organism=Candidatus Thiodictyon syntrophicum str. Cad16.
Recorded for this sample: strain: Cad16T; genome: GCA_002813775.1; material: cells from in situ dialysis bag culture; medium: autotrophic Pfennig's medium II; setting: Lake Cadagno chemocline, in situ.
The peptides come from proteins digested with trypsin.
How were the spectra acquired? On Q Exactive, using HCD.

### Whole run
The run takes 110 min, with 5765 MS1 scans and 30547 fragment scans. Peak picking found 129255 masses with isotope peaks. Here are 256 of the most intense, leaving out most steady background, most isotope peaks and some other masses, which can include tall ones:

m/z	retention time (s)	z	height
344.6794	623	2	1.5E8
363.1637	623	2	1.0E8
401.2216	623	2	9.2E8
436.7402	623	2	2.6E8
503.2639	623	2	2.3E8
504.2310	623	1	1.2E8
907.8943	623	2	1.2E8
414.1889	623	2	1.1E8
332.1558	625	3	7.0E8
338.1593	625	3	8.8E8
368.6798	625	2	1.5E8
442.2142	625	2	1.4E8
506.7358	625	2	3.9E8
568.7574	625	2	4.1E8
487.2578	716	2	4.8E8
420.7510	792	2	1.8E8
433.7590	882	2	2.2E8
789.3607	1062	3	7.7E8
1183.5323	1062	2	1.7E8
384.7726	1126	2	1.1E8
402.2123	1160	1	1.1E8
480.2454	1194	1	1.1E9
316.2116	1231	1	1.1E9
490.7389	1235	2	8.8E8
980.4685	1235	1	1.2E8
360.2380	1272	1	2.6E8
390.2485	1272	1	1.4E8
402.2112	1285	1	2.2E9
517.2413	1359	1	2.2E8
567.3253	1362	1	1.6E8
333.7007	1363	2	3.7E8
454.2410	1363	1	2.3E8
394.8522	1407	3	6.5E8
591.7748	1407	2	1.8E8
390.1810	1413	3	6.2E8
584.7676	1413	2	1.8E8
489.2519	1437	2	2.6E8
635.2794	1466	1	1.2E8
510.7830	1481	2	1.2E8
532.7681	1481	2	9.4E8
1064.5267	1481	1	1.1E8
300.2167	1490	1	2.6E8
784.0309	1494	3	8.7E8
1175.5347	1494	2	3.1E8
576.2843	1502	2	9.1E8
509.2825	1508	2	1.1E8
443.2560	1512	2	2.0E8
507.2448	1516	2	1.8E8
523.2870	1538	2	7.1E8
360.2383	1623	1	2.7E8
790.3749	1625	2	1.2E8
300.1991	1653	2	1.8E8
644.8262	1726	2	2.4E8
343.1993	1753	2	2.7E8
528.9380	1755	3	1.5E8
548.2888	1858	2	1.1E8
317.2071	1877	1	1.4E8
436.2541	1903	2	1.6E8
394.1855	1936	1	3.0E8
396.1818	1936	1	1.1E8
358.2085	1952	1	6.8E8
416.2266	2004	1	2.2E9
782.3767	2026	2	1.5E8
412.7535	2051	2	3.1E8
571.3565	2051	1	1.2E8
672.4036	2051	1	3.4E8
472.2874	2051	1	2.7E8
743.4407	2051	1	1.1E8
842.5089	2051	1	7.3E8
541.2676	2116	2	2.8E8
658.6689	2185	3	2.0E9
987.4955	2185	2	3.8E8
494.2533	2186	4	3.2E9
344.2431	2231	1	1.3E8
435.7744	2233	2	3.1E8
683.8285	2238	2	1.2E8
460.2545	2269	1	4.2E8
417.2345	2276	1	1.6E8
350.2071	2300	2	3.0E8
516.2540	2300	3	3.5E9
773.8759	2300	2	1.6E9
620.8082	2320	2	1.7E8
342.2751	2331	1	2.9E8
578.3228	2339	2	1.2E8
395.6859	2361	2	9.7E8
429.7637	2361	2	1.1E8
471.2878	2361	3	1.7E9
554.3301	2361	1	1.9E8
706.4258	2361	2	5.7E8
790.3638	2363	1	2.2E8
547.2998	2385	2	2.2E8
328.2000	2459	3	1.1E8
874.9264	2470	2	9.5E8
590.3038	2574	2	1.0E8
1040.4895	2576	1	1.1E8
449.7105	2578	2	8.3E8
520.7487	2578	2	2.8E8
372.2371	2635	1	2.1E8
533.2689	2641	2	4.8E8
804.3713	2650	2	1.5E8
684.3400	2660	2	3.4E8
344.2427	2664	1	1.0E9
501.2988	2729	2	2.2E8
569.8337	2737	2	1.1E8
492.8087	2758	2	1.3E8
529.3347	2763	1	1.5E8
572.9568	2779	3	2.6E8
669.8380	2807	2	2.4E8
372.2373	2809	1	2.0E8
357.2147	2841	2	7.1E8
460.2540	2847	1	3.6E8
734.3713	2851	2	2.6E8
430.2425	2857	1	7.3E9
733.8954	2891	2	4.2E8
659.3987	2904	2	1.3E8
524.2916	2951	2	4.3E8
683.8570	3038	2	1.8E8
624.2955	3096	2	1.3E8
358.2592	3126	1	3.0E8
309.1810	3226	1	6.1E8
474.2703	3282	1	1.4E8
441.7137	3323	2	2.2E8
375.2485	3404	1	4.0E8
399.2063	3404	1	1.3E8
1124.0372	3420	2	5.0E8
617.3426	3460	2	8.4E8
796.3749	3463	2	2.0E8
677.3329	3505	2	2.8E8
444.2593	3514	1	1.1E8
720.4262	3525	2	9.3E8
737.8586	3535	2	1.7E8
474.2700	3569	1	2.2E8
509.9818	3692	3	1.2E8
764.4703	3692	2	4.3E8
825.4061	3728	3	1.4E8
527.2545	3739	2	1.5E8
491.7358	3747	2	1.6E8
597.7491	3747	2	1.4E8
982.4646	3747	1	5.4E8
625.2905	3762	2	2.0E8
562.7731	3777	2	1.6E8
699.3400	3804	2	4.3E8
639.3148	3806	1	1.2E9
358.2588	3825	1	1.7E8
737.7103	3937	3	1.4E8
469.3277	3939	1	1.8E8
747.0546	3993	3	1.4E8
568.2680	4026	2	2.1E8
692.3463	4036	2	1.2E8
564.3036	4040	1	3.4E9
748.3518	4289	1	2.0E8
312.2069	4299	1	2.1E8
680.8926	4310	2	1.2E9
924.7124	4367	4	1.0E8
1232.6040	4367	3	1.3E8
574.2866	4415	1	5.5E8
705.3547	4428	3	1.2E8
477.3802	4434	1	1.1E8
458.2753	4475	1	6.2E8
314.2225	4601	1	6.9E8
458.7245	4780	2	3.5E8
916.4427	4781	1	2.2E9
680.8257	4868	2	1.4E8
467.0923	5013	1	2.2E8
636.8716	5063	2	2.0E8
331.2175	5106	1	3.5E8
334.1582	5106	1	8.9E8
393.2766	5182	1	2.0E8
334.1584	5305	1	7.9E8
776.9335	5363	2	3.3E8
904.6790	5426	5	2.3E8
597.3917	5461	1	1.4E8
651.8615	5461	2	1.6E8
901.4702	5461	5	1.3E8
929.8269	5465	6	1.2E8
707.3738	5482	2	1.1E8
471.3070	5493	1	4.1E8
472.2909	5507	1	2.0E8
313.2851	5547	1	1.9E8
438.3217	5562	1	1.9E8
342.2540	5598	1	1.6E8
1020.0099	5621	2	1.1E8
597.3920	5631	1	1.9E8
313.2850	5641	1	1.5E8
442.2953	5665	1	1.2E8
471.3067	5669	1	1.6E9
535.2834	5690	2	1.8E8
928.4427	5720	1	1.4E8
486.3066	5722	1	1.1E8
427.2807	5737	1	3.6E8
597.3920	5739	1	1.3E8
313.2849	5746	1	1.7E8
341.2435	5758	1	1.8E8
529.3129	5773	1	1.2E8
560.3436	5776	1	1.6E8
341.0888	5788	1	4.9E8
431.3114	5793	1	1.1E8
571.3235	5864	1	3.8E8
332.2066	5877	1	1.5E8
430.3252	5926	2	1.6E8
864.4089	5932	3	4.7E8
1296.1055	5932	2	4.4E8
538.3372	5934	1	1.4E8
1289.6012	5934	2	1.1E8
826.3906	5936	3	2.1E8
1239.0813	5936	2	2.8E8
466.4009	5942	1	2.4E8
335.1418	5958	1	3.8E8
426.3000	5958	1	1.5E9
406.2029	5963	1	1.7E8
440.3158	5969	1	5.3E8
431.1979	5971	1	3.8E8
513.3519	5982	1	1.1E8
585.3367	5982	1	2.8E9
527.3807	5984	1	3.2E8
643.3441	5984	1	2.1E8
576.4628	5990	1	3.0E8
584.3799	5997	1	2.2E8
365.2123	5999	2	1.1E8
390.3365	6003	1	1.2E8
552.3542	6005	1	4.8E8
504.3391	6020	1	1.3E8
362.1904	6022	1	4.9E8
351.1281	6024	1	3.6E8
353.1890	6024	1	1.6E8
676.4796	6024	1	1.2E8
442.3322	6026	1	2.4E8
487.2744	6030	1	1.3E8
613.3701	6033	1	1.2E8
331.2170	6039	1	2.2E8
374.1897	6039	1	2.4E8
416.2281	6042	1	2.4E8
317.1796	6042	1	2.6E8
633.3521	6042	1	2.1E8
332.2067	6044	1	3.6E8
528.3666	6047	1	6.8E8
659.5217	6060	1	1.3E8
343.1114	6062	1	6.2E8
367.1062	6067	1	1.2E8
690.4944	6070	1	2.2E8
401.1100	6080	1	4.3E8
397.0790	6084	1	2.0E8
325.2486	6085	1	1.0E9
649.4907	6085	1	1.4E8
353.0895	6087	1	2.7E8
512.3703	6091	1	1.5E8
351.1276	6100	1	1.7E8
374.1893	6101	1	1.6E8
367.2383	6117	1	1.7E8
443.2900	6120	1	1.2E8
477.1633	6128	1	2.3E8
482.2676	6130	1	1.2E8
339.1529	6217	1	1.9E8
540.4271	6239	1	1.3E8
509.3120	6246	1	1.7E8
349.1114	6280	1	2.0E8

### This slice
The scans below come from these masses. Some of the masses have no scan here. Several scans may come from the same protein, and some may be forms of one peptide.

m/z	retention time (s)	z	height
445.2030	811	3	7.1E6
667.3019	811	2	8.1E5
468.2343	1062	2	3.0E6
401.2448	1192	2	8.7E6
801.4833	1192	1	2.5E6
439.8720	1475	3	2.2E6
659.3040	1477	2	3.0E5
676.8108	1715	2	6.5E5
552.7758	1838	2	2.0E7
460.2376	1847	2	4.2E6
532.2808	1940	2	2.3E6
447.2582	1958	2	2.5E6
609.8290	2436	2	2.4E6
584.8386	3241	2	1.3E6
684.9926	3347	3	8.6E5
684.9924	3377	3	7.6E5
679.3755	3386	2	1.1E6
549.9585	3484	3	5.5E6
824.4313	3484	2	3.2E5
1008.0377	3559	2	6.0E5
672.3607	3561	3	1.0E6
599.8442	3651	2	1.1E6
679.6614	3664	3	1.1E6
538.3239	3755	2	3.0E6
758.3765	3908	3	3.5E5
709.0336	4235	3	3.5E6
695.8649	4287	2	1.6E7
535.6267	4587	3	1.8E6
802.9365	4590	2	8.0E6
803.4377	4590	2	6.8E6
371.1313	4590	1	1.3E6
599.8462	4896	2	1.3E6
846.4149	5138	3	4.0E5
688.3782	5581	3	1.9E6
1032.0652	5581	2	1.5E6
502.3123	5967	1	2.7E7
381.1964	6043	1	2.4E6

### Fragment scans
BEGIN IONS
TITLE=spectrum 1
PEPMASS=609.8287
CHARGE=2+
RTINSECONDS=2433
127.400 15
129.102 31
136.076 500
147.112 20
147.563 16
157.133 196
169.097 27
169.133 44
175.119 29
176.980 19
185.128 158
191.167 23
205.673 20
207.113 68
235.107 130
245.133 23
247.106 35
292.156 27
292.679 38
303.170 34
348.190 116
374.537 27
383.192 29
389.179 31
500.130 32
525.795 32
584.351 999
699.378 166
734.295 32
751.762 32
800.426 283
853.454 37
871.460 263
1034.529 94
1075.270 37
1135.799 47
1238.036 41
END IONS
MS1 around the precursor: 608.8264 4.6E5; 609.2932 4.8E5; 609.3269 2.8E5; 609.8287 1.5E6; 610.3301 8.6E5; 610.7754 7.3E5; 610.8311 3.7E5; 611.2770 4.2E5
Match: ALYATDPAVAAR, 99%
Fragment annotation: 175.119 = y1, 584.351 = y6, 292.679 = y6 2+, 699.378 = y7, 800.426 = y8, 871.460 = y9, 1034.529 = y10, 185.128 = b2, 348.190 = b3, 853.454 = y9-H2O, 157.133 = a2, 169.097 = PA internal, 207.113 = YA-CO internal, 235.107 = YA internal, 383.192 = DPAV internal, 136.076 = Y immonium

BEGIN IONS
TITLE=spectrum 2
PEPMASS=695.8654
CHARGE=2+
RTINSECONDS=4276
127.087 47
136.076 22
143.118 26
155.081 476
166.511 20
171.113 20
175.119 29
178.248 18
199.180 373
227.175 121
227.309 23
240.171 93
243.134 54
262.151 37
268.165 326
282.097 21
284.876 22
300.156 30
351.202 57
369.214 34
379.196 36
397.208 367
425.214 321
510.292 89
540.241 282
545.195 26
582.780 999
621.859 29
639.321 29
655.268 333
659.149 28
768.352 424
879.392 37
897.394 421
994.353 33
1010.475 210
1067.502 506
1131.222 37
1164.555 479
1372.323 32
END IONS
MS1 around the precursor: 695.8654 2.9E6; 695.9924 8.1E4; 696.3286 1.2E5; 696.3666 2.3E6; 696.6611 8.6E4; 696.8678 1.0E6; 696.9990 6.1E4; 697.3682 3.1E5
Match: IIPGLEIDDYSR, 99%
Fragment annotation: 175.119 = y1, 262.151 = y2, 425.214 = y3, 540.241 = y4, 655.268 = y5, 768.352 = y6, 897.394 = y7, 1010.475 = y8, 1067.502 = y9, 1164.555 = y10, 582.780 = y10 2+, 639.321 = y11 2+, 227.175 = b2, 879.392 = y7-H2O, 199.180 = a2, 127.087 = PG-CO internal, 143.118 = GL-CO internal, 155.081 = PG internal, 171.113 = GL internal, 243.134 = LE internal, 268.165 = IPG internal, 300.156 = GLE internal, 397.208 = PGLE internal, 510.292 = PGLEI internal, 136.076 = Y immonium

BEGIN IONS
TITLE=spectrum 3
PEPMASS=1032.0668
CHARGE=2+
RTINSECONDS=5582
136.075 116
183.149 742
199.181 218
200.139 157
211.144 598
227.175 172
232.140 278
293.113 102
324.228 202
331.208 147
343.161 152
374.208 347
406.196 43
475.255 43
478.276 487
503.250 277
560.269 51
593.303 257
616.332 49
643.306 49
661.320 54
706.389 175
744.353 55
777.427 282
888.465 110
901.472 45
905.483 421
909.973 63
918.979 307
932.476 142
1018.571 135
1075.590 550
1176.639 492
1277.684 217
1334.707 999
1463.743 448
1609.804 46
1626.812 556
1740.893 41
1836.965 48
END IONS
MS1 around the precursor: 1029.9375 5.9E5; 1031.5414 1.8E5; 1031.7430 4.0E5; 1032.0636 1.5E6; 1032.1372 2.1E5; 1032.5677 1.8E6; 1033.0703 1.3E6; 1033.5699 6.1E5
Match: ILPIYEGTTGIQALDFVGR, 99%
Fragment annotation: 232.140 = y2, 331.208 = y3, 478.276 = y4, 593.303 = y5, 706.389 = y6, 777.427 = y7, 905.483 = y8, 1018.571 = y9, 1075.590 = y10, 1176.639 = y11, 1277.684 = y12, 1334.707 = y13, 1463.743 = y14, 1626.812 = y15, 1836.965 = y17, 918.979 = y17 2+, 227.175 = b2, 324.228 = b3, 888.465 = y8-NH3, 909.973 = y17-H2O 2+, 199.181 = a2, 183.149 = LP-CO internal, 211.144 = LP internal, 293.113 = YE internal, 374.208 = PIY internal, 406.196 = IYE internal, 475.255 = LDFV internal, 503.250 = PIYE internal, 560.269 = PIYEG internal, 661.320 = PIYEGT internal, 136.075 = Y immonium

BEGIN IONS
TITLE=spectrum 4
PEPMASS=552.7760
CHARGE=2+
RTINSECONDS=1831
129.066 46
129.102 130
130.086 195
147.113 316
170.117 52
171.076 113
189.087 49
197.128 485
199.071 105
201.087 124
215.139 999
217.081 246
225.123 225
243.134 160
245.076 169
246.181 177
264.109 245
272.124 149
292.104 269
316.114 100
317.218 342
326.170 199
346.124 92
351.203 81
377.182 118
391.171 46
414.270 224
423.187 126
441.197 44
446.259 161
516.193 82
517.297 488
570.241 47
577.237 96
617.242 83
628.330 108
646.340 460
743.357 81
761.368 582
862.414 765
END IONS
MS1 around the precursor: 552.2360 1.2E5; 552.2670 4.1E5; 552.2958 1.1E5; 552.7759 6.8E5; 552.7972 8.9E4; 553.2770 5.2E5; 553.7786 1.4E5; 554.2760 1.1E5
Match: ELTDEAEAVK, 99%
Fragment annotation: 147.113 = y1, 246.181 = y2, 317.218 = y3, 446.259 = y4, 517.297 = y5, 646.340 = y6, 761.368 = y7, 862.414 = y8, 243.134 = b2, 129.102 = y1-H2O, 130.086 = y1-NH3, 628.330 = y6-H2O, 743.357 = y7-H2O, 225.123 = b2-H2O, 326.170 = b3-H2O, 441.197 = b4-H2O, 570.241 = b5-H2O, 215.139 = a2, 189.087 = TD-CO internal, 199.071 = TD-H2O internal, 201.087 = EA internal, 217.081 = TD internal, 245.076 = DE internal, 272.124 = AEA internal, 316.114 = DEA internal, 346.124 = TDE internal

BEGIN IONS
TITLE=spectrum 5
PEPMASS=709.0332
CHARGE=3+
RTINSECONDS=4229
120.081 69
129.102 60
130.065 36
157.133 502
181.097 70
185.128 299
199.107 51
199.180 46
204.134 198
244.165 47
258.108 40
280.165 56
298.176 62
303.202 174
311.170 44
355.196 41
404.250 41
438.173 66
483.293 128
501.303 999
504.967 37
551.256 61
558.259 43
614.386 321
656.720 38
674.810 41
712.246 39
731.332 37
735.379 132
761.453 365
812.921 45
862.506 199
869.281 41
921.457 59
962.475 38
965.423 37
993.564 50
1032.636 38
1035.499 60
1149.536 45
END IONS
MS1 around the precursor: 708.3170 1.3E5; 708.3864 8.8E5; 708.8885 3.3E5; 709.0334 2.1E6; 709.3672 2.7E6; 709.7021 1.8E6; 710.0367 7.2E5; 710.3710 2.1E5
Match: ALINDHAWNNNTFLPTVGK, 99%
Fragment annotation: 204.134 = y2, 303.202 = y3, 404.250 = y4, 501.303 = y5, 614.386 = y6, 761.453 = y7, 862.506 = y8, 185.128 = b2, 735.379 = b7, 921.457 = b8, 1035.499 = b9, 1149.536 = b10, 129.102 = y1-H2O, 483.293 = y5-H2O, 962.475 = y17-NH3 2+, 157.133 = a2, 181.097 = PT-H2O internal, 199.107 = PT internal, 280.165 = PTV-H2O internal, 298.176 = PTV internal, 355.196 = PTVG internal, 438.173 = NDHA internal, 120.081 = F immonium

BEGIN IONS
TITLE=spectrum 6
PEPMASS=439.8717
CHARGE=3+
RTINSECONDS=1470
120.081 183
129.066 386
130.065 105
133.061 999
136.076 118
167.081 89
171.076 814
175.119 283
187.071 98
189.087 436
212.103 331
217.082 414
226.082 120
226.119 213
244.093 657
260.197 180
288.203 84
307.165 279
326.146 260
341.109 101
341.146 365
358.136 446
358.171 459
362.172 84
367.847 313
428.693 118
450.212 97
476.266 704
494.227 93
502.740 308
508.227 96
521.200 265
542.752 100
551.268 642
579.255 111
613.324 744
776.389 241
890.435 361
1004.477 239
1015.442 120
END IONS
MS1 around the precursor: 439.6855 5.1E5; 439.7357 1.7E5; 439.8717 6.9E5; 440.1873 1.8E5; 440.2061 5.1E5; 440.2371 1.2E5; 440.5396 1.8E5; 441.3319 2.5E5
Match: TDPNNYHGMLR, 99%
Fragment annotation: 175.119 = y1, 288.203 = y2, 476.266 = y4, 613.324 = y5, 307.165 = y5 2+, 776.389 = y6, 890.435 = y7, 1004.477 = y8, 502.740 = y8 2+, 551.268 = y9 2+, 367.847 = y9 3+, 217.082 = b2, 494.227 = y8-NH3 2+, 542.752 = y9-NH3 2+, 189.087 = a2, 212.103 = PN internal, 326.146 = PNN internal, 136.076 = Y immonium

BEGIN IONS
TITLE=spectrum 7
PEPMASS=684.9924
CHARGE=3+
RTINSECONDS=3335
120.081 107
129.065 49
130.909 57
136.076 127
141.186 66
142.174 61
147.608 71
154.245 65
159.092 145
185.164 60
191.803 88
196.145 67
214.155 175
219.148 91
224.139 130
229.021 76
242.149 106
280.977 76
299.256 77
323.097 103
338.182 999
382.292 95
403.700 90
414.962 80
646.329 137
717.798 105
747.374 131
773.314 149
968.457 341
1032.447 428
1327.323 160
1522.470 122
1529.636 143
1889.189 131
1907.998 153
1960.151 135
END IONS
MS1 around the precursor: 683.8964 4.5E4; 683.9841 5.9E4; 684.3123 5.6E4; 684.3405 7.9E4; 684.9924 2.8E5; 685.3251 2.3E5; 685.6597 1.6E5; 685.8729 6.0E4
Match: QLVVWGNHSPTM(+15.99)YADYR, 60%
Fragment annotation: 338.182 = y2, 1032.447 = y8, 242.149 = b2, 224.139 = b2-H2O, 214.155 = a2, 136.076 = Y immonium, 159.092 = W immonium

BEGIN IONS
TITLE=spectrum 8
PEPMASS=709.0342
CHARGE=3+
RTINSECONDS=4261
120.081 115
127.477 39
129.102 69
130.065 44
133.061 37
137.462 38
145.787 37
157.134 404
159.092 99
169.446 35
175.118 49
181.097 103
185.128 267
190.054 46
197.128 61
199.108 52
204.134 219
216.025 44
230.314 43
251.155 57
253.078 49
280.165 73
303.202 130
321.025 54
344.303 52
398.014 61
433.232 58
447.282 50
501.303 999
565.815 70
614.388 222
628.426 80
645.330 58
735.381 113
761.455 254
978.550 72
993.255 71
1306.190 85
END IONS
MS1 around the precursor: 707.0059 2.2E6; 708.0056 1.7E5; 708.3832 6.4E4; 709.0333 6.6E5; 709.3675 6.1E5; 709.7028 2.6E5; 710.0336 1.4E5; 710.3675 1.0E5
The same precursor as scan 5. Recurring here: that scan's b2, b7, y2, y3, y5, y6 and y7.
Match: ALINDHAWNNNTFLPTVGK, 90%
Fragment annotation: 204.134 = y2, 303.202 = y3, 501.303 = y5, 251.155 = y5 2+, 614.388 = y6, 761.455 = y7, 185.128 = b2, 735.381 = b7, 129.102 = y1-H2O, 157.134 = a2, 181.097 = PT-H2O internal, 199.108 = PT internal, 120.081 = F immonium, 159.092 = W immonium

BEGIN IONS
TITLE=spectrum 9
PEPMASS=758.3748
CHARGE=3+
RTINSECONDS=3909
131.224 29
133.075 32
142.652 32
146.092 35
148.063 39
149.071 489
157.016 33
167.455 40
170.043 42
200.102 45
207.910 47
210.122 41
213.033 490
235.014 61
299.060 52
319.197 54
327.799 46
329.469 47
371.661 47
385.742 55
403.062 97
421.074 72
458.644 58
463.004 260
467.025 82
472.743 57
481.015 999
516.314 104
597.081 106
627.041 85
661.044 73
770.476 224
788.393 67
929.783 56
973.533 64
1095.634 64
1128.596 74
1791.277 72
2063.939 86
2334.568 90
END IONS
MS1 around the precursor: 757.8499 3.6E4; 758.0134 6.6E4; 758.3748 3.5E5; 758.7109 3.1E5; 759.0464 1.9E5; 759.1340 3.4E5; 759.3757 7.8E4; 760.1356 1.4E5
Match: SAQQAQTMLDAGEGDPQLLTAK, 55%
Fragment annotation: 319.197 = y3, 770.476 = y7, 385.742 = y7 2+, 1128.596 = y11

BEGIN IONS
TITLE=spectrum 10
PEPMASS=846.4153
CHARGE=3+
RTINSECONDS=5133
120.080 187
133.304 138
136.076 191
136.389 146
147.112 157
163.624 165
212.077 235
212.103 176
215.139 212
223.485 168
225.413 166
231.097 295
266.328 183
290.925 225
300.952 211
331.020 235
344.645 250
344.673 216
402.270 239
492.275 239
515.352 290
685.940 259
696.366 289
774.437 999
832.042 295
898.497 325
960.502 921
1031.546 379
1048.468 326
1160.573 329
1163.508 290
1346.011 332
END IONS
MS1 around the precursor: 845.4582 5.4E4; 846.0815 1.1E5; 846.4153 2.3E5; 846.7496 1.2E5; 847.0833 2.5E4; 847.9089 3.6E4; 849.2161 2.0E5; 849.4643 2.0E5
Match: LATGEWTGTMNITEADAGSDLAAIK as its M+1 isotope, 85%
Fragment annotation: 147.112 = y1, 402.270 = y4, 515.352 = y5, 774.437 = y8, 960.502 = y10, 1031.546 = y11, 1160.573 = y12, 1048.468 = b10, 215.139 = IT internal, 231.097 = TE internal

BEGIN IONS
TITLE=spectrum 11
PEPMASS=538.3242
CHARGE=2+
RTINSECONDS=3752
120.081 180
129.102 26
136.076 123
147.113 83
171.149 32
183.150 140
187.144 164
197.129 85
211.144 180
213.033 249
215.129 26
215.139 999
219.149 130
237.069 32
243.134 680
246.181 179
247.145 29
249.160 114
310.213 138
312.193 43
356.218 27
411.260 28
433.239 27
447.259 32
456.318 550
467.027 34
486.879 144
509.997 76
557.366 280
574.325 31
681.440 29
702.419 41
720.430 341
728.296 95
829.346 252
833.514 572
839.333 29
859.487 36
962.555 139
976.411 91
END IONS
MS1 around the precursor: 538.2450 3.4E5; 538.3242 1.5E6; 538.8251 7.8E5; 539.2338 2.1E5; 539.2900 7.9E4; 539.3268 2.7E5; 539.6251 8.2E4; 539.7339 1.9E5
Match: LELYTPIVK, 99%
Fragment annotation: 147.113 = y1, 246.181 = y2, 456.318 = y4, 557.366 = y5, 720.430 = y6, 833.514 = y7, 962.555 = y8, 243.134 = b2, 356.218 = b3, 129.102 = y1-H2O, 702.419 = y6-H2O, 215.139 = a2, 183.150 = PI-CO internal, 211.144 = PI internal, 310.213 = PIV internal, 312.193 = TPI internal, 411.260 = TPIV internal, 136.076 = Y immonium

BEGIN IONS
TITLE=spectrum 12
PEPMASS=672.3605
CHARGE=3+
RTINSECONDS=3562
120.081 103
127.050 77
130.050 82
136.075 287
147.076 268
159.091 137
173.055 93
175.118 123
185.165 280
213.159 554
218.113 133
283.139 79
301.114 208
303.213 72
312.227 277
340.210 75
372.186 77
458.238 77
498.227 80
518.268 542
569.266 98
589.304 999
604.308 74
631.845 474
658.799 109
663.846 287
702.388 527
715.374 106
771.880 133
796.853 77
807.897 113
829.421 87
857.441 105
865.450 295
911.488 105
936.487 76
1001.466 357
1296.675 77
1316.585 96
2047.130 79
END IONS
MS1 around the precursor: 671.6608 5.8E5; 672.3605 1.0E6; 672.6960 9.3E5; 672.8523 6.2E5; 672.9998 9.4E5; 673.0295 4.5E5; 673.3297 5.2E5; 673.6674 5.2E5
Match: VLVVGNPANTNAYIAGNTAR, 90%
Fragment annotation: 175.118 = y1, 518.268 = y5, 589.304 = y6, 702.388 = y7, 865.450 = y8, 936.487 = y9, 213.159 = b2, 312.227 = b3, 185.165 = a2, 283.139 = NPA internal, 498.227 = PANTN internal, 569.266 = PANTNA internal, 136.075 = Y immonium
Likely interfering peptide: GDQVALIWEGDNPAEDRK (3+), giving 173.055 = b2, 301.114 = b3, 303.213 = y2, 715.374 = y6, 1001.466 = y9, 1316.585 = y11

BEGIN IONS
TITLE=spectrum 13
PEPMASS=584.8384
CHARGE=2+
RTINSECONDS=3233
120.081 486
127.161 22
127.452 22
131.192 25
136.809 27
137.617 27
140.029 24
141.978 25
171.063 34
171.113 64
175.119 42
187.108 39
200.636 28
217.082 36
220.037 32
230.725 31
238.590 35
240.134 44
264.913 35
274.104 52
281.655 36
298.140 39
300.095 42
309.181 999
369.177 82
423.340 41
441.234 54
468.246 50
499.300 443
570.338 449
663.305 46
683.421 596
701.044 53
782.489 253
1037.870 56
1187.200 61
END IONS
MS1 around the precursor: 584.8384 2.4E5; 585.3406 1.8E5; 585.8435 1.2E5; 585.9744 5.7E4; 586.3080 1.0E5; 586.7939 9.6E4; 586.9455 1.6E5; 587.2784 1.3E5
Match: LGSEVLAPLNR, 99%
Fragment annotation: 175.119 = y1, 499.300 = y4, 570.338 = y5, 683.421 = y6, 782.489 = y7, 171.113 = b2, 240.134 = b3-H2O, 369.177 = b4-H2O, 468.246 = b5-H2O, 217.082 = SE internal, 274.104 = GSE internal

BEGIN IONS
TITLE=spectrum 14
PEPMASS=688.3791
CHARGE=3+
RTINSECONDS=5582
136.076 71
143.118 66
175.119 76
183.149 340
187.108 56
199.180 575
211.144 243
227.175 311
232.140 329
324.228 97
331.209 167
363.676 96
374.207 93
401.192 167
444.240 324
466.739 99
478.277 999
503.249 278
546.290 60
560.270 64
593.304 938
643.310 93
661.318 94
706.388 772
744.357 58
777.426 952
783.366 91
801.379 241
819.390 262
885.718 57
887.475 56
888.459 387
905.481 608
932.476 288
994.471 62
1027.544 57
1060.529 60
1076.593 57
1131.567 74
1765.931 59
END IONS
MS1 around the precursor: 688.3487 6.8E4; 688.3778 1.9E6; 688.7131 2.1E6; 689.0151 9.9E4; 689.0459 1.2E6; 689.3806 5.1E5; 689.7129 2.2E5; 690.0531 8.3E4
Same neutral mass as scan 3, in a different charge state and at about the same time. Shared peaks include scan 3's b3, y2, y3, y4, y5, y6, y7 and y8.
Match: ILPIYEGTTGIQALDFVGR, 99%
Fragment annotation: 175.119 = y1, 232.140 = y2, 331.209 = y3, 478.277 = y4, 593.304 = y5, 706.388 = y6, 777.426 = y7, 905.481 = y8, 227.175 = b2, 324.228 = b3, 888.459 = y8-NH3, 444.240 = y8-H2O 2+, 1027.544 = b10-H2O, 199.180 = a2, 183.149 = LP-CO internal, 211.144 = LP internal, 374.207 = PIY internal, 503.249 = PIYE internal, 560.270 = PIYEG internal, 661.318 = PIYEGT internal, 136.076 = Y immonium

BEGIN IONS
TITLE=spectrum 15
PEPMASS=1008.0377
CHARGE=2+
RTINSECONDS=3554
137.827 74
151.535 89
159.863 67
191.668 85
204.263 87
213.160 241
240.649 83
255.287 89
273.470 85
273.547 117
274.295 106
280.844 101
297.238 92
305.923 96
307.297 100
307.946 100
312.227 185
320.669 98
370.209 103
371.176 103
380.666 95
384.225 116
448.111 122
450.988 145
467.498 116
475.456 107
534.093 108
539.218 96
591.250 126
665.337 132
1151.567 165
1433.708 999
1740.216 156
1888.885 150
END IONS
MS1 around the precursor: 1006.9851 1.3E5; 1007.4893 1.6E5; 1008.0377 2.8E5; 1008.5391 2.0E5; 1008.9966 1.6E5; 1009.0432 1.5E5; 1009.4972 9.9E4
Match: VLVVGNPANTNAYIAGNTAR, 60%
Fragment annotation: 1151.567 = y11, 1433.708 = y14, 213.160 = b2, 312.227 = b3, 370.209 = VVGN internal

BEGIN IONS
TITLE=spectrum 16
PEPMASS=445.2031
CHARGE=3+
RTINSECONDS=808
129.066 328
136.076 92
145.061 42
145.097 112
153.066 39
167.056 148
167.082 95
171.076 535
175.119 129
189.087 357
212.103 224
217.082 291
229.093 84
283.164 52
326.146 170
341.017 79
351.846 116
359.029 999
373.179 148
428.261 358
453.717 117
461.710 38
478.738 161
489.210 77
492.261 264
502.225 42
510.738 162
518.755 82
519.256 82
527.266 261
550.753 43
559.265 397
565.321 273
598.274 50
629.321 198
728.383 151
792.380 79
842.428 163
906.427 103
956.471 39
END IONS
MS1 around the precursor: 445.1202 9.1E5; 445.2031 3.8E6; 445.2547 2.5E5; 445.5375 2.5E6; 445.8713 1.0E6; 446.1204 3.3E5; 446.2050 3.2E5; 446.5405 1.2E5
Against scan 6, the neutral mass is about 15.99 Da heavier. Recurring here: that scan's b2 and y1. Moved by the same mass, divided by the ion's charge: scan 6's y4 to 492.261, y5 to 629.321, y6 to 792.380, y7 to 906.427, y8 2+ to 510.738.
Match: TDPNNYHGM(+15.99)LR, 99%
Fragment annotation: 175.119 = y1, 492.261 = y4, 629.321 = y5, 792.380 = y6, 906.427 = y7, 453.717 = y7 2+, 510.738 = y8 2+, 559.265 = y9 2+, 373.179 = y9 3+, 217.082 = b2, 428.261 = y4-CH4SO, 565.321 = y5-CH4SO, 728.383 = y6-CH4SO, 842.428 = y7-CH4SO, 956.471 = y8-CH4SO, 478.738 = y8-CH4SO 2+, 502.225 = y8-NH3 2+, 527.266 = y9-CH4SO 2+, 550.753 = y9-NH3 2+, 189.087 = a2, 326.146 = PNN internal, 489.210 = PNNY internal, 136.076 = Y immonium

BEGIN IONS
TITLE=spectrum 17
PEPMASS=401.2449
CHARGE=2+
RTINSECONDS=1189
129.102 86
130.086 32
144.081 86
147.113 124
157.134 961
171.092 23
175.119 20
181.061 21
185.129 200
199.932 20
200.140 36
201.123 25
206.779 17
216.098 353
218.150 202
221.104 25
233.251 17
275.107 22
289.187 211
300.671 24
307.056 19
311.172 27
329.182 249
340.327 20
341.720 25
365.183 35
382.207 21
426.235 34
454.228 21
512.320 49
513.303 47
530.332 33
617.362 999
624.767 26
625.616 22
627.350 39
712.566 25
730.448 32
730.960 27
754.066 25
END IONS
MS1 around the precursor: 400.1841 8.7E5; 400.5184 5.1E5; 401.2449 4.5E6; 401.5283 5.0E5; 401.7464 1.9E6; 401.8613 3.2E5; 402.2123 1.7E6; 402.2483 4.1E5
Match: ALSQLAAK, 99%
Fragment annotation: 147.113 = y1, 218.150 = y2, 289.187 = y3, 530.332 = y5, 617.362 = y6, 730.448 = y7, 185.129 = b2, 513.303 = b5, 129.102 = y1-H2O, 130.086 = y1-NH3, 200.140 = y2-H2O, 201.123 = y2-NH3, 300.671 = y6-NH3 2+, 382.207 = b4-H2O, 157.134 = a2, 216.098 = SQ internal, 311.172 = LSQ-H2O internal, 329.182 = LSQ internal

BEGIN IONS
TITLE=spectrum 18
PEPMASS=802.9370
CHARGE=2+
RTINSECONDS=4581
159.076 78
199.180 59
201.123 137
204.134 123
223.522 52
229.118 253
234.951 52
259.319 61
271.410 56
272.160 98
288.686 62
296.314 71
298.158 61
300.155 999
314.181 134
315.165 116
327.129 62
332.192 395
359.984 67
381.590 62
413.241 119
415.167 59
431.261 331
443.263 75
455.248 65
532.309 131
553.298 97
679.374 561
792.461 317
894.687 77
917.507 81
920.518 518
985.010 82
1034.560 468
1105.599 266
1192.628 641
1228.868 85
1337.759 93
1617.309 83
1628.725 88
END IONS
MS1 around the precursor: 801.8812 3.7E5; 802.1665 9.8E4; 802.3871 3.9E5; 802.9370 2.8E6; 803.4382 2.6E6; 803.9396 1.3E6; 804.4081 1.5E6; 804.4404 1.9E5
Match: ADLLSANGAIFTVQGK, 99%
Fragment annotation: 204.134 = y2, 332.192 = y3, 431.261 = y4, 532.309 = y5, 679.374 = y6, 792.461 = y7, 920.518 = y9, 1034.560 = y10, 1105.599 = y11, 553.298 = y11 2+, 1192.628 = y12, 300.155 = b3, 413.241 = b4, 314.181 = y3-H2O, 315.165 = y3-NH3, 159.076 = a2, 272.160 = a3, 201.123 = LS internal, 229.118 = DL internal

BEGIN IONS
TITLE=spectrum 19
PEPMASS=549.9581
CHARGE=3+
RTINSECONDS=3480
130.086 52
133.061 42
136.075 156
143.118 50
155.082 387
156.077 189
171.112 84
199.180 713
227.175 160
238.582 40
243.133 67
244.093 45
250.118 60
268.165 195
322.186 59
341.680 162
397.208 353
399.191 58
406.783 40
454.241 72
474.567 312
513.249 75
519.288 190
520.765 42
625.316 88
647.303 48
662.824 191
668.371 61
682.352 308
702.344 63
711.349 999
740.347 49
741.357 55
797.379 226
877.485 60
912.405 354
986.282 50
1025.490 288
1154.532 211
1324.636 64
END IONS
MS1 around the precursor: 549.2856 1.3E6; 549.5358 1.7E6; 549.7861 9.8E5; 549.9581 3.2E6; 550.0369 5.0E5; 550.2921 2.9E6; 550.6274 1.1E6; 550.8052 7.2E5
Compared with scan 2, this peptide measures about 257.14 Da heavier. Shared peaks include scan 2's b2. Shifted by that mass: that scan's y2 to 519.288 (y4 here), y3 to 682.352 (y5 here), y4 to 797.379 (y6 here), y5 to 912.405 (y7 here), y6 to 1025.490 (y8 here).
Match: IIPGLEIDDYSREK, 99%
Fragment annotation: 519.288 = y4, 682.352 = y5, 341.680 = y5 2+, 797.379 = y6, 399.191 = y6 2+, 912.405 = y7, 1025.490 = y8, 513.249 = y8 2+, 1154.532 = y9, 1324.636 = y11, 662.824 = y11 2+, 711.349 = y12 2+, 474.567 = y12 3+, 227.175 = b2, 130.086 = y1-NH3, 702.344 = y12-H2O 2+, 199.180 = a2, 143.118 = GL-CO internal, 155.082 = PG internal, 171.112 = GL internal, 243.133 = LE internal, 268.165 = IPG internal, 397.208 = PGLE internal, 625.316 = PGLEID internal, 136.075 = Y immonium

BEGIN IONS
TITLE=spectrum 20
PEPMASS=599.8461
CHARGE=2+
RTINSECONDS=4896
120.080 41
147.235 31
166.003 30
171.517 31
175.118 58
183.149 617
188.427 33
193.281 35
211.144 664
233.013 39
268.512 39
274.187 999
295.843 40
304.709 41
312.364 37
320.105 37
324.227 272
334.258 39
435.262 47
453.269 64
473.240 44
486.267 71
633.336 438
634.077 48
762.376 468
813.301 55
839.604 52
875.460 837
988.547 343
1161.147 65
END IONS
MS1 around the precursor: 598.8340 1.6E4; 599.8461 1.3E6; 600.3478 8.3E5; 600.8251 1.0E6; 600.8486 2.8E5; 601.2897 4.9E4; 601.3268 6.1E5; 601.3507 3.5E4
Match: IPIIEFPDVR, 99%
Fragment annotation: 175.118 = y1, 274.187 = y2, 486.267 = y4, 633.336 = y5, 762.376 = y6, 875.460 = y7, 988.547 = y8, 211.144 = b2, 324.227 = b3, 183.149 = a2, 453.269 = PIIE internal, 120.080 = F immonium

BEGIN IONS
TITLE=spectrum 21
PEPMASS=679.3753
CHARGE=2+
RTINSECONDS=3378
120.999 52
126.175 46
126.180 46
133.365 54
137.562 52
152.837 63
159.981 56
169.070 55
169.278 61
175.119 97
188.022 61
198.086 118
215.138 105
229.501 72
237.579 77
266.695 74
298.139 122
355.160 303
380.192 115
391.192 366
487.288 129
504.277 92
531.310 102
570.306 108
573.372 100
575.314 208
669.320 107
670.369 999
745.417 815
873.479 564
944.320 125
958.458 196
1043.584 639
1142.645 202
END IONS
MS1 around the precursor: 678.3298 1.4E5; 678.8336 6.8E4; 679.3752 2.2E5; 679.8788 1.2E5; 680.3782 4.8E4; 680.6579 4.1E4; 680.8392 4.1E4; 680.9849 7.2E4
Match: QSVGLQGLAISER, 99%
Fragment annotation: 175.119 = y1, 391.192 = y3, 504.277 = y4, 575.314 = y5, 745.417 = y7, 873.479 = y8, 1043.584 = y10, 1142.645 = y11, 198.086 = b2-H2O, 298.139 = b3-NH3, 355.160 = b4-NH3, 670.369 = precursor-H2O 2+

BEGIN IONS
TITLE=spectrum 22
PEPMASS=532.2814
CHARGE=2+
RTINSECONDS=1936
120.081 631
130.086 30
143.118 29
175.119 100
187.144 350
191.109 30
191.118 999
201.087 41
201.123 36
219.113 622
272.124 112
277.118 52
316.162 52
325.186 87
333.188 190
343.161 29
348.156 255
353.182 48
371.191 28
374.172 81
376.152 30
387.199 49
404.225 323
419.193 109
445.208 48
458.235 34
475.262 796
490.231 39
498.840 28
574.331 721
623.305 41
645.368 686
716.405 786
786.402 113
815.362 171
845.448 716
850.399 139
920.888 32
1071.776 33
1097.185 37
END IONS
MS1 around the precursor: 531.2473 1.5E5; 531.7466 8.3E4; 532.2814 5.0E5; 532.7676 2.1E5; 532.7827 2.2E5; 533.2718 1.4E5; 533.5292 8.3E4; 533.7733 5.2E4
Match: AFEAAVAAGTR, 99%
Fragment annotation: 175.119 = y1, 333.188 = y3, 404.225 = y4, 475.262 = y5, 574.331 = y6, 645.368 = y7, 716.405 = y8, 845.448 = y9, 219.113 = b2, 348.156 = b3, 419.193 = b4, 490.231 = b5, 316.162 = y3-NH3, 387.199 = y4-NH3, 458.235 = y5-NH3, 191.118 = a2, 201.087 = EA internal, 272.124 = EAA internal, 277.118 = FE internal, 371.191 = EAAV internal, 120.081 = F immonium

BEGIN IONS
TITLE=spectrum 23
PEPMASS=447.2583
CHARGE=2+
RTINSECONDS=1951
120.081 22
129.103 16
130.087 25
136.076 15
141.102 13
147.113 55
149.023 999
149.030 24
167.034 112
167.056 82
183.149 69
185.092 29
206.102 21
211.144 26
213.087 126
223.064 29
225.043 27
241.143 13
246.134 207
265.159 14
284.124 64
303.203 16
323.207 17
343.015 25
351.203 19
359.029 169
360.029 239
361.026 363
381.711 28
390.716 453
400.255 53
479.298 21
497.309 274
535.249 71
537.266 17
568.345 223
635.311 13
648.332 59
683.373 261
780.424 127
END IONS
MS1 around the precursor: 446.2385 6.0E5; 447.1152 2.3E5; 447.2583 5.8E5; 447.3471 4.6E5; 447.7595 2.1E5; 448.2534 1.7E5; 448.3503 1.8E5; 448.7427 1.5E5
Match: LPDAPPGVK, 99%
Fragment annotation: 147.113 = y1, 303.203 = y3, 400.255 = y4, 497.309 = y5, 568.345 = y6, 683.373 = y7, 780.424 = y8, 390.716 = y8 2+, 211.144 = b2, 648.332 = b7, 129.103 = y1-H2O, 130.087 = y1-NH3, 381.711 = y8-H2O 2+, 183.149 = a2, 284.124 = PDA internal, 351.203 = PPGV internal, 535.249 = PDAPPG internal

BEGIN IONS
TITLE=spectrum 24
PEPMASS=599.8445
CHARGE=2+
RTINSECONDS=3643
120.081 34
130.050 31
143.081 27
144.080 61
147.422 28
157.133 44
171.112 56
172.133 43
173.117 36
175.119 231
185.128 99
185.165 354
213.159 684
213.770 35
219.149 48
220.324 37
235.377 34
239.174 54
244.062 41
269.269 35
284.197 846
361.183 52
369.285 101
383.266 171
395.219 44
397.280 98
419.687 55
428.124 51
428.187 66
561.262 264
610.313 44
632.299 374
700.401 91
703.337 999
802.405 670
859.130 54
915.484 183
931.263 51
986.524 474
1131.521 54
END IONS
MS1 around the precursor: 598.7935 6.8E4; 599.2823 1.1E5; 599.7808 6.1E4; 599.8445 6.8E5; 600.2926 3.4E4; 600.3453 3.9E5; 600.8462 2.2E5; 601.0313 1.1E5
Match: VLALVAAAEADR, 99%
Fragment annotation: 175.119 = y1, 361.183 = y3, 561.262 = y5, 632.299 = y6, 703.337 = y7, 802.405 = y8, 915.484 = y9, 986.524 = y10, 213.159 = b2, 284.197 = b3, 397.280 = b4, 185.165 = a2, 369.285 = a4, 143.081 = AA internal, 157.133 = LA-CO internal, 171.112 = VA internal, 185.128 = LA internal

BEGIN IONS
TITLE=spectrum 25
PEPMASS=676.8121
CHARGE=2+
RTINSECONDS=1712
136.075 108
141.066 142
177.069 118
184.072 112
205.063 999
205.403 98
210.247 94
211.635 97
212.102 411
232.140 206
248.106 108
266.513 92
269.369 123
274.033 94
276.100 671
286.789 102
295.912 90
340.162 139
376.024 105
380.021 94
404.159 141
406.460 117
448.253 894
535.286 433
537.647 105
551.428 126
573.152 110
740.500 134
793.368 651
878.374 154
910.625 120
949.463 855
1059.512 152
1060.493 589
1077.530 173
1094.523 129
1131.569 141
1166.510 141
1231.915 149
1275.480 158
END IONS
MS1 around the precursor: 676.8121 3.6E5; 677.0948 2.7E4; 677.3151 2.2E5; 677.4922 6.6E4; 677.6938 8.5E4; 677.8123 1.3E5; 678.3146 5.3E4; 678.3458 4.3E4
Match: M(+15.99)GAQGVEESPGFK, 99%
Fragment annotation: 448.253 = y4, 535.286 = y5, 793.368 = y7, 949.463 = y9, 1077.530 = y10, 205.063 = b2, 276.100 = b3, 404.159 = b4, 1059.512 = y10-H2O, 1060.493 = y10-NH3, 141.066 = b2-CH4SO, 212.102 = b3-CH4SO, 340.162 = b4-CH4SO, 177.069 = a2, 248.106 = a3

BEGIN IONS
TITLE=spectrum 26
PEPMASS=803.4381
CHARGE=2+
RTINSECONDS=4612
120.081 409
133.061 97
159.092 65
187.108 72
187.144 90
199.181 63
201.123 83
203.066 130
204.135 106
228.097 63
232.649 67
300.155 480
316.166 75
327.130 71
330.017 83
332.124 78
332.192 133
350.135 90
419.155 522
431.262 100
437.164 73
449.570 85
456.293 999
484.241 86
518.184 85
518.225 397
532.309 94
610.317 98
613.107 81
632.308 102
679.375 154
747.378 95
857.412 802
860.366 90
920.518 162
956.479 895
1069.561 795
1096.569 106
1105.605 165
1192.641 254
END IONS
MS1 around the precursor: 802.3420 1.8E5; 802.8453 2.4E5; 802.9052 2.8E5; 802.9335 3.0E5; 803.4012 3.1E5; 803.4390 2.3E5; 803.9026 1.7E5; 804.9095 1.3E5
Match: ADLLSANGAIFTVQGK as its M+1 isotope, 99%
Fragment annotation: 204.135 = y2, 332.192 = y3, 431.262 = y4, 532.309 = y5, 679.375 = y6, 920.518 = y9, 1105.605 = y11, 1192.641 = y12, 300.155 = b3, 187.108 = y2-NH3, 120.081 = F immonium

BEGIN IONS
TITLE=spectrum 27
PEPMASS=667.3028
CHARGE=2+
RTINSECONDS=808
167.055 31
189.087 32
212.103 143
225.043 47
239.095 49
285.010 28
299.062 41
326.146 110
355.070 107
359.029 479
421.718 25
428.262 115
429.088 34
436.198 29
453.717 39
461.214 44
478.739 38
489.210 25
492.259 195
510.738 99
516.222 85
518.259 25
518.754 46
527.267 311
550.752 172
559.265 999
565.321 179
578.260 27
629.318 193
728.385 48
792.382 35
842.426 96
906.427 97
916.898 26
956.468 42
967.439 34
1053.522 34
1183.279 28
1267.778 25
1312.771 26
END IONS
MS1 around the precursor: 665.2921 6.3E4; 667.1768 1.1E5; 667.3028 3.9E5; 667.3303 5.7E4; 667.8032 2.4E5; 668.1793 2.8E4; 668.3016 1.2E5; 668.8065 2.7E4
Same neutral mass as scan 16, at another charge and at about the same time. Recurring here: scan 16's y4, y5, y6, y7, y7 2+, y8 2+ and y9 2+.
Match: TDPNNYHGM(+15.99)LR, 99%
Fragment annotation: 492.259 = y4, 629.318 = y5, 792.382 = y6, 906.427 = y7, 453.717 = y7 2+, 510.738 = y8 2+, 559.265 = y9 2+, 428.262 = y4-CH4SO, 565.321 = y5-CH4SO, 728.385 = y6-CH4SO, 842.426 = y7-CH4SO, 421.718 = y7-CH4SO 2+, 956.468 = y8-CH4SO, 478.739 = y8-CH4SO 2+, 1053.522 = y9-CH4SO, 527.267 = y9-CH4SO 2+, 550.752 = y9-NH3 2+, 189.087 = a2, 212.103 = PN internal, 326.146 = PNN internal, 489.210 = PNNY internal

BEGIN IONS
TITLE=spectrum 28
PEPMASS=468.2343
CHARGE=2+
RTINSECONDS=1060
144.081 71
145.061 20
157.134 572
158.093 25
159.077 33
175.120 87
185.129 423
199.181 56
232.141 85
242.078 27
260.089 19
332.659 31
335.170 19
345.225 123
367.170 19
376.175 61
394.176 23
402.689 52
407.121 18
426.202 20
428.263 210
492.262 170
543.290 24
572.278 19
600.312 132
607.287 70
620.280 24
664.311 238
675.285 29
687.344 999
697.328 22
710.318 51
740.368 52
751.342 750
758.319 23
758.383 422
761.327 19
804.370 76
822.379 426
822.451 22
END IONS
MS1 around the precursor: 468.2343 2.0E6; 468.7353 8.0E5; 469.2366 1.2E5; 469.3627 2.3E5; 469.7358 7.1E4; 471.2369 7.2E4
Match: IASGDM(+15.99)LGR, 99%
Fragment annotation: 175.120 = y1, 232.141 = y2, 345.225 = y3, 492.262 = y4, 607.287 = y5, 664.311 = y6, 332.659 = y6 2+, 751.342 = y7, 376.175 = y7 2+, 822.379 = y8, 185.129 = b2, 158.093 = y1-NH3, 428.263 = y4-CH4SO, 543.290 = y5-CH4SO, 600.312 = y6-CH4SO, 687.344 = y7-CH4SO, 367.170 = y7-H2O 2+, 758.383 = y8-CH4SO, 804.370 = y8-H2O, 402.689 = y8-H2O 2+, 426.202 = b5-H2O, 157.134 = a2, 145.061 = SG internal, 159.077 = AS internal, 242.078 = SGD-H2O internal, 260.089 = SGD internal, 407.121 = SGDM(+15.99) internal

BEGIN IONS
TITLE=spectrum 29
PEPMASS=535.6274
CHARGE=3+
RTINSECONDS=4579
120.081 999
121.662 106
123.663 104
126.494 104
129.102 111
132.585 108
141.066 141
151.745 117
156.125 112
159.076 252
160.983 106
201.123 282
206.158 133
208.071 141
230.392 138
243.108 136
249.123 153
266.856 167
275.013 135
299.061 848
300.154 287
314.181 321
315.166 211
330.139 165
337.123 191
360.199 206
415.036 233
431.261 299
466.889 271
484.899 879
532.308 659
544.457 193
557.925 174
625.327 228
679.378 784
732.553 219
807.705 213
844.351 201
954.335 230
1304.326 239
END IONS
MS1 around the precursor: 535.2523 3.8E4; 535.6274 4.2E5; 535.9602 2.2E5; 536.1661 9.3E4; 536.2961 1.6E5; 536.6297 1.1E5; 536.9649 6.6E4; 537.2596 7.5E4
Same neutral mass as scan 18, at another charge and at about the same time. Shared peaks include that scan's b3, y4, y5 and y6.
Match: ADLLSANGAIFTVQGK, 90%
Fragment annotation: 431.261 = y4, 532.308 = y5, 679.378 = y6, 300.154 = b3, 129.102 = y1-H2O, 314.181 = y3-H2O, 315.166 = y3-NH3, 159.076 = a2, 243.108 = ANG internal, 330.139 = SANG internal, 120.081 = F immonium

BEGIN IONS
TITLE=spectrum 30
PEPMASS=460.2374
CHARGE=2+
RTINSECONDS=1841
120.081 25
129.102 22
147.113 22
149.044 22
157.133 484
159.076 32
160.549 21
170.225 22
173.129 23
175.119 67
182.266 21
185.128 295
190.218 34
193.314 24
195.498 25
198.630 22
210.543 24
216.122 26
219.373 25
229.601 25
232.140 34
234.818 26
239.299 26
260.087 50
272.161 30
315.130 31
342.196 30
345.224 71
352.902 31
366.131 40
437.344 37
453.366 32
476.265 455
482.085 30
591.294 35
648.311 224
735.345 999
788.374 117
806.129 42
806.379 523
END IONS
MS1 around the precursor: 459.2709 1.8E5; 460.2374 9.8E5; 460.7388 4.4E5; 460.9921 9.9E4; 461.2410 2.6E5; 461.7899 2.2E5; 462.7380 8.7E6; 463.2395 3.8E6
Against scan 28, the neutral mass is about 15.99 Da lighter. Shared peaks include scan 28's b2, y1, y2 and y3. Moved by the same mass: scan 28's y4 to 476.265, y5 to 591.294, y6 to 648.311, y7 to 735.345, y8 to 806.379.
Match: IASGDMLGR, 99%
Fragment annotation: 175.119 = y1, 232.140 = y2, 345.224 = y3, 476.265 = y4, 591.294 = y5, 648.311 = y6, 735.345 = y7, 806.379 = y8, 185.128 = b2, 272.161 = b3, 788.374 = y8-H2O, 157.133 = a2, 159.076 = AS internal, 260.087 = SGD internal

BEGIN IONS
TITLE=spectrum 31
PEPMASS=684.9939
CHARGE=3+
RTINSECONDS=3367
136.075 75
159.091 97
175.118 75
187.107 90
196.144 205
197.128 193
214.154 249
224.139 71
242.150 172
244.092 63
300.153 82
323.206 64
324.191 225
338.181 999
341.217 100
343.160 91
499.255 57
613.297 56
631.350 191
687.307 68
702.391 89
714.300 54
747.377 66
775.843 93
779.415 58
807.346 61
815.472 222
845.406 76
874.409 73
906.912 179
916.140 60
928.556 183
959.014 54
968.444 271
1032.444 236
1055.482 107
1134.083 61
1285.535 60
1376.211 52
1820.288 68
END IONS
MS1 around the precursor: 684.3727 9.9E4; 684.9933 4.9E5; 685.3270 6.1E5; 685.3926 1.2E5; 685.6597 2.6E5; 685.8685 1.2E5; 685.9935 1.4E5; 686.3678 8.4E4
Match: QLVVWGNHSPTM(+15.99)YADYR, 99%
Fragment annotation: 175.118 = y1, 338.181 = y2, 687.307 = y5, 1032.444 = y8, 714.300 = y12 2+, 807.346 = y13 2+, 242.150 = b2, 341.217 = b3, 968.444 = y8-CH4SO, 1055.482 = y9-CH4SO, 224.139 = b2-H2O, 323.206 = b3-H2O, 324.191 = b3-NH3, 779.415 = b7-H2O, 214.154 = a2, 136.075 = Y immonium, 159.091 = W immonium

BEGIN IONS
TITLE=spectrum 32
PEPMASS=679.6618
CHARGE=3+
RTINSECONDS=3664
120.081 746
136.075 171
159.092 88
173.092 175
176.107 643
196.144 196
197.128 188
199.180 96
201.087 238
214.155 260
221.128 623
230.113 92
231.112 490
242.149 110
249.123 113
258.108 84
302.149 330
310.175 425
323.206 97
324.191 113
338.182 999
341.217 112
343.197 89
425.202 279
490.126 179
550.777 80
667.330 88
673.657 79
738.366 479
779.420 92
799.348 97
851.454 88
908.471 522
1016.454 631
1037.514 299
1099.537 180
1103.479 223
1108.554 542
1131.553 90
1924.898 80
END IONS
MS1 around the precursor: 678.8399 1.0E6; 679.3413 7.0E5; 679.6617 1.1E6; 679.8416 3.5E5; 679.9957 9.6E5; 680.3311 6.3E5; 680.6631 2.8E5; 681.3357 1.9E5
Compared with scan 31, the neutral mass is about 16.00 Da lighter. Shared peaks include scan 31's b2, b3 and y2. Shifted by that mass, divided by the ion's charge: that scan's y8 to 1016.454, y13 2+ to 799.348.
Match: QLVVWGNHSPTMYADYR, 90%
Fragment annotation: 338.182 = y2, 1016.454 = y8, 1103.479 = y9, 799.348 = y13 2+, 242.149 = b2, 341.217 = b3, 323.206 = b3-H2O, 324.191 = b3-NH3, 779.420 = b7-H2O, 214.155 = a2, 673.657 = precursor-H2O 3+, 136.075 = Y immonium, 159.092 = W immonium
Likely interfering peptide: FTAEGIAEIDYK (2+), giving 249.123 = b2, 310.175 = y2, 425.202 = y3, 667.330 = y5, 738.366 = y6, 851.454 = y7, 908.471 = y8, 1037.514 = y9, 1108.554 = y10

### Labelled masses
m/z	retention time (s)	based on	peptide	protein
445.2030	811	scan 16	TDPNNYHGM(+15.99)LR	mdh
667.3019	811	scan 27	TDPNNYHGM(+15.99)LR	mdh
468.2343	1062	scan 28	IASGDM(+15.99)LGR	mdh
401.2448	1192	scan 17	ALSQLAAK	mdh
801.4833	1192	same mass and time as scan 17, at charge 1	ALSQLAAK	mdh
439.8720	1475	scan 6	TDPNNYHGMLR	mdh
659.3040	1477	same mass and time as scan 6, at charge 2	TDPNNYHGMLR	mdh
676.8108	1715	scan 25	M(+15.99)GAQGVEESPGFK	3-methylmercaptopropionyl-CoA dehydrogenase (A0A2K8U4V7)
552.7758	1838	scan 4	ELTDEAEAVK	mdh
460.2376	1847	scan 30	IASGDMLGR	mdh
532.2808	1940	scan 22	AFEAAVAAGTR	3-methylmercaptopropionyl-CoA dehydrogenase (A0A2K8U4V7)
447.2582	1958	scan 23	LPDAPPGVK	3-methylmercaptopropionyl-CoA dehydrogenase (A0A2K8U4V7)
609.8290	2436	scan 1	ALYATDPAVAAR	3-methylmercaptopropionyl-CoA dehydrogenase (A0A2K8U4V7)
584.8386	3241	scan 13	LGSEVLAPLNR	3-methylmercaptopropionyl-CoA dehydrogenase (A0A2K8U4V7)
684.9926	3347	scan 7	QLVVWGNHSPTM(+15.99)YADYR (uncertain)	mdh, if the peptide is right
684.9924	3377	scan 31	QLVVWGNHSPTM(+15.99)YADYR	mdh
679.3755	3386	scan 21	QSVGLQGLAISER	3-methylmercaptopropionyl-CoA dehydrogenase (A0A2K8U4V7)
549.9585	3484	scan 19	IIPGLEIDDYSREK	mdh
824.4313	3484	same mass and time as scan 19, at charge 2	IIPGLEIDDYSREK	mdh
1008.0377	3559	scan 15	VLVVGNPANTNAYIAGNTAR (uncertain)	mdh, if the peptide is right
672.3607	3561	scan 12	VLVVGNPANTNAYIAGNTAR	mdh
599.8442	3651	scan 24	VLALVAAAEADR	3-methylmercaptopropionyl-CoA dehydrogenase (A0A2K8U4V7)
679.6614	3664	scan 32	QLVVWGNHSPTMYADYR	mdh
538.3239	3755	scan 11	LELYTPIVK	3-methylmercaptopropionyl-CoA dehydrogenase (A0A2K8U4V7)
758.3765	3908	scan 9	SAQQAQTMLDAGEGDPQLLTAK (uncertain)	3-methylmercaptopropionyl-CoA dehydrogenase (A0A2K8U4V7), if the peptide is right
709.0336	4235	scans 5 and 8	ALINDHAWNNNTFLPTVGK	mdh
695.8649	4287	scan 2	IIPGLEIDDYSR	mdh
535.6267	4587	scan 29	ADLLSANGAIFTVQGK	mdh
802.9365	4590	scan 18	ADLLSANGAIFTVQGK	mdh
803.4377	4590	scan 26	ADLLSANGAIFTVQGK as its M+1 isotope	mdh
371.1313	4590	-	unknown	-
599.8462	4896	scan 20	IPIIEFPDVR	3-methylmercaptopropionyl-CoA dehydrogenase (A0A2K8U4V7)
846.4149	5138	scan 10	LATGEWTGTMNITEADAGSDLAAIK as its M+1 isotope	3-methylmercaptopropionyl-CoA dehydrogenase (A0A2K8U4V7)
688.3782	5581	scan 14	ILPIYEGTTGIQALDFVGR	3-methylmercaptopropionyl-CoA dehydrogenase (A0A2K8U4V7)
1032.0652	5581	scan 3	ILPIYEGTTGIQALDFVGR	3-methylmercaptopropionyl-CoA dehydrogenase (A0A2K8U4V7)
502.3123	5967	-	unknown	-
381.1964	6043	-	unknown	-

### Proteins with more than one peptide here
- Scans 1, 3, 10, 11, 13, 14, 20, 21, 22, 23, 24 and 25: 11 peptides of 3-methylmercaptopropionyl-CoA dehydrogenase (THSYN_06230, A0A2K8U4V7, Candidatus Thiodictyon). These scans cover residues 47-57, 66-78, 152-176, 214-222, 294-306, 329-338, 353-376, 381-389, 427-445 and 482-492 of its 589 residues. Scan 9 may belong here too.
- Scans 2, 4, 5, 6, 8, 12, 16, 17, 18, 19, 26, 27, 28, 29, 30, 31 and 32: 10 peptides of Malate dehydrogenase (mdh, A0A2K8U6U5, Candidatus Thiodictyon). These scans cover residues 25-33, 100-115, 127-146, 151-161, 167-174, 184-200, 211-229, 296-309 and 316-325 of its 328 residues. Scans 7 and 15 may belong here too.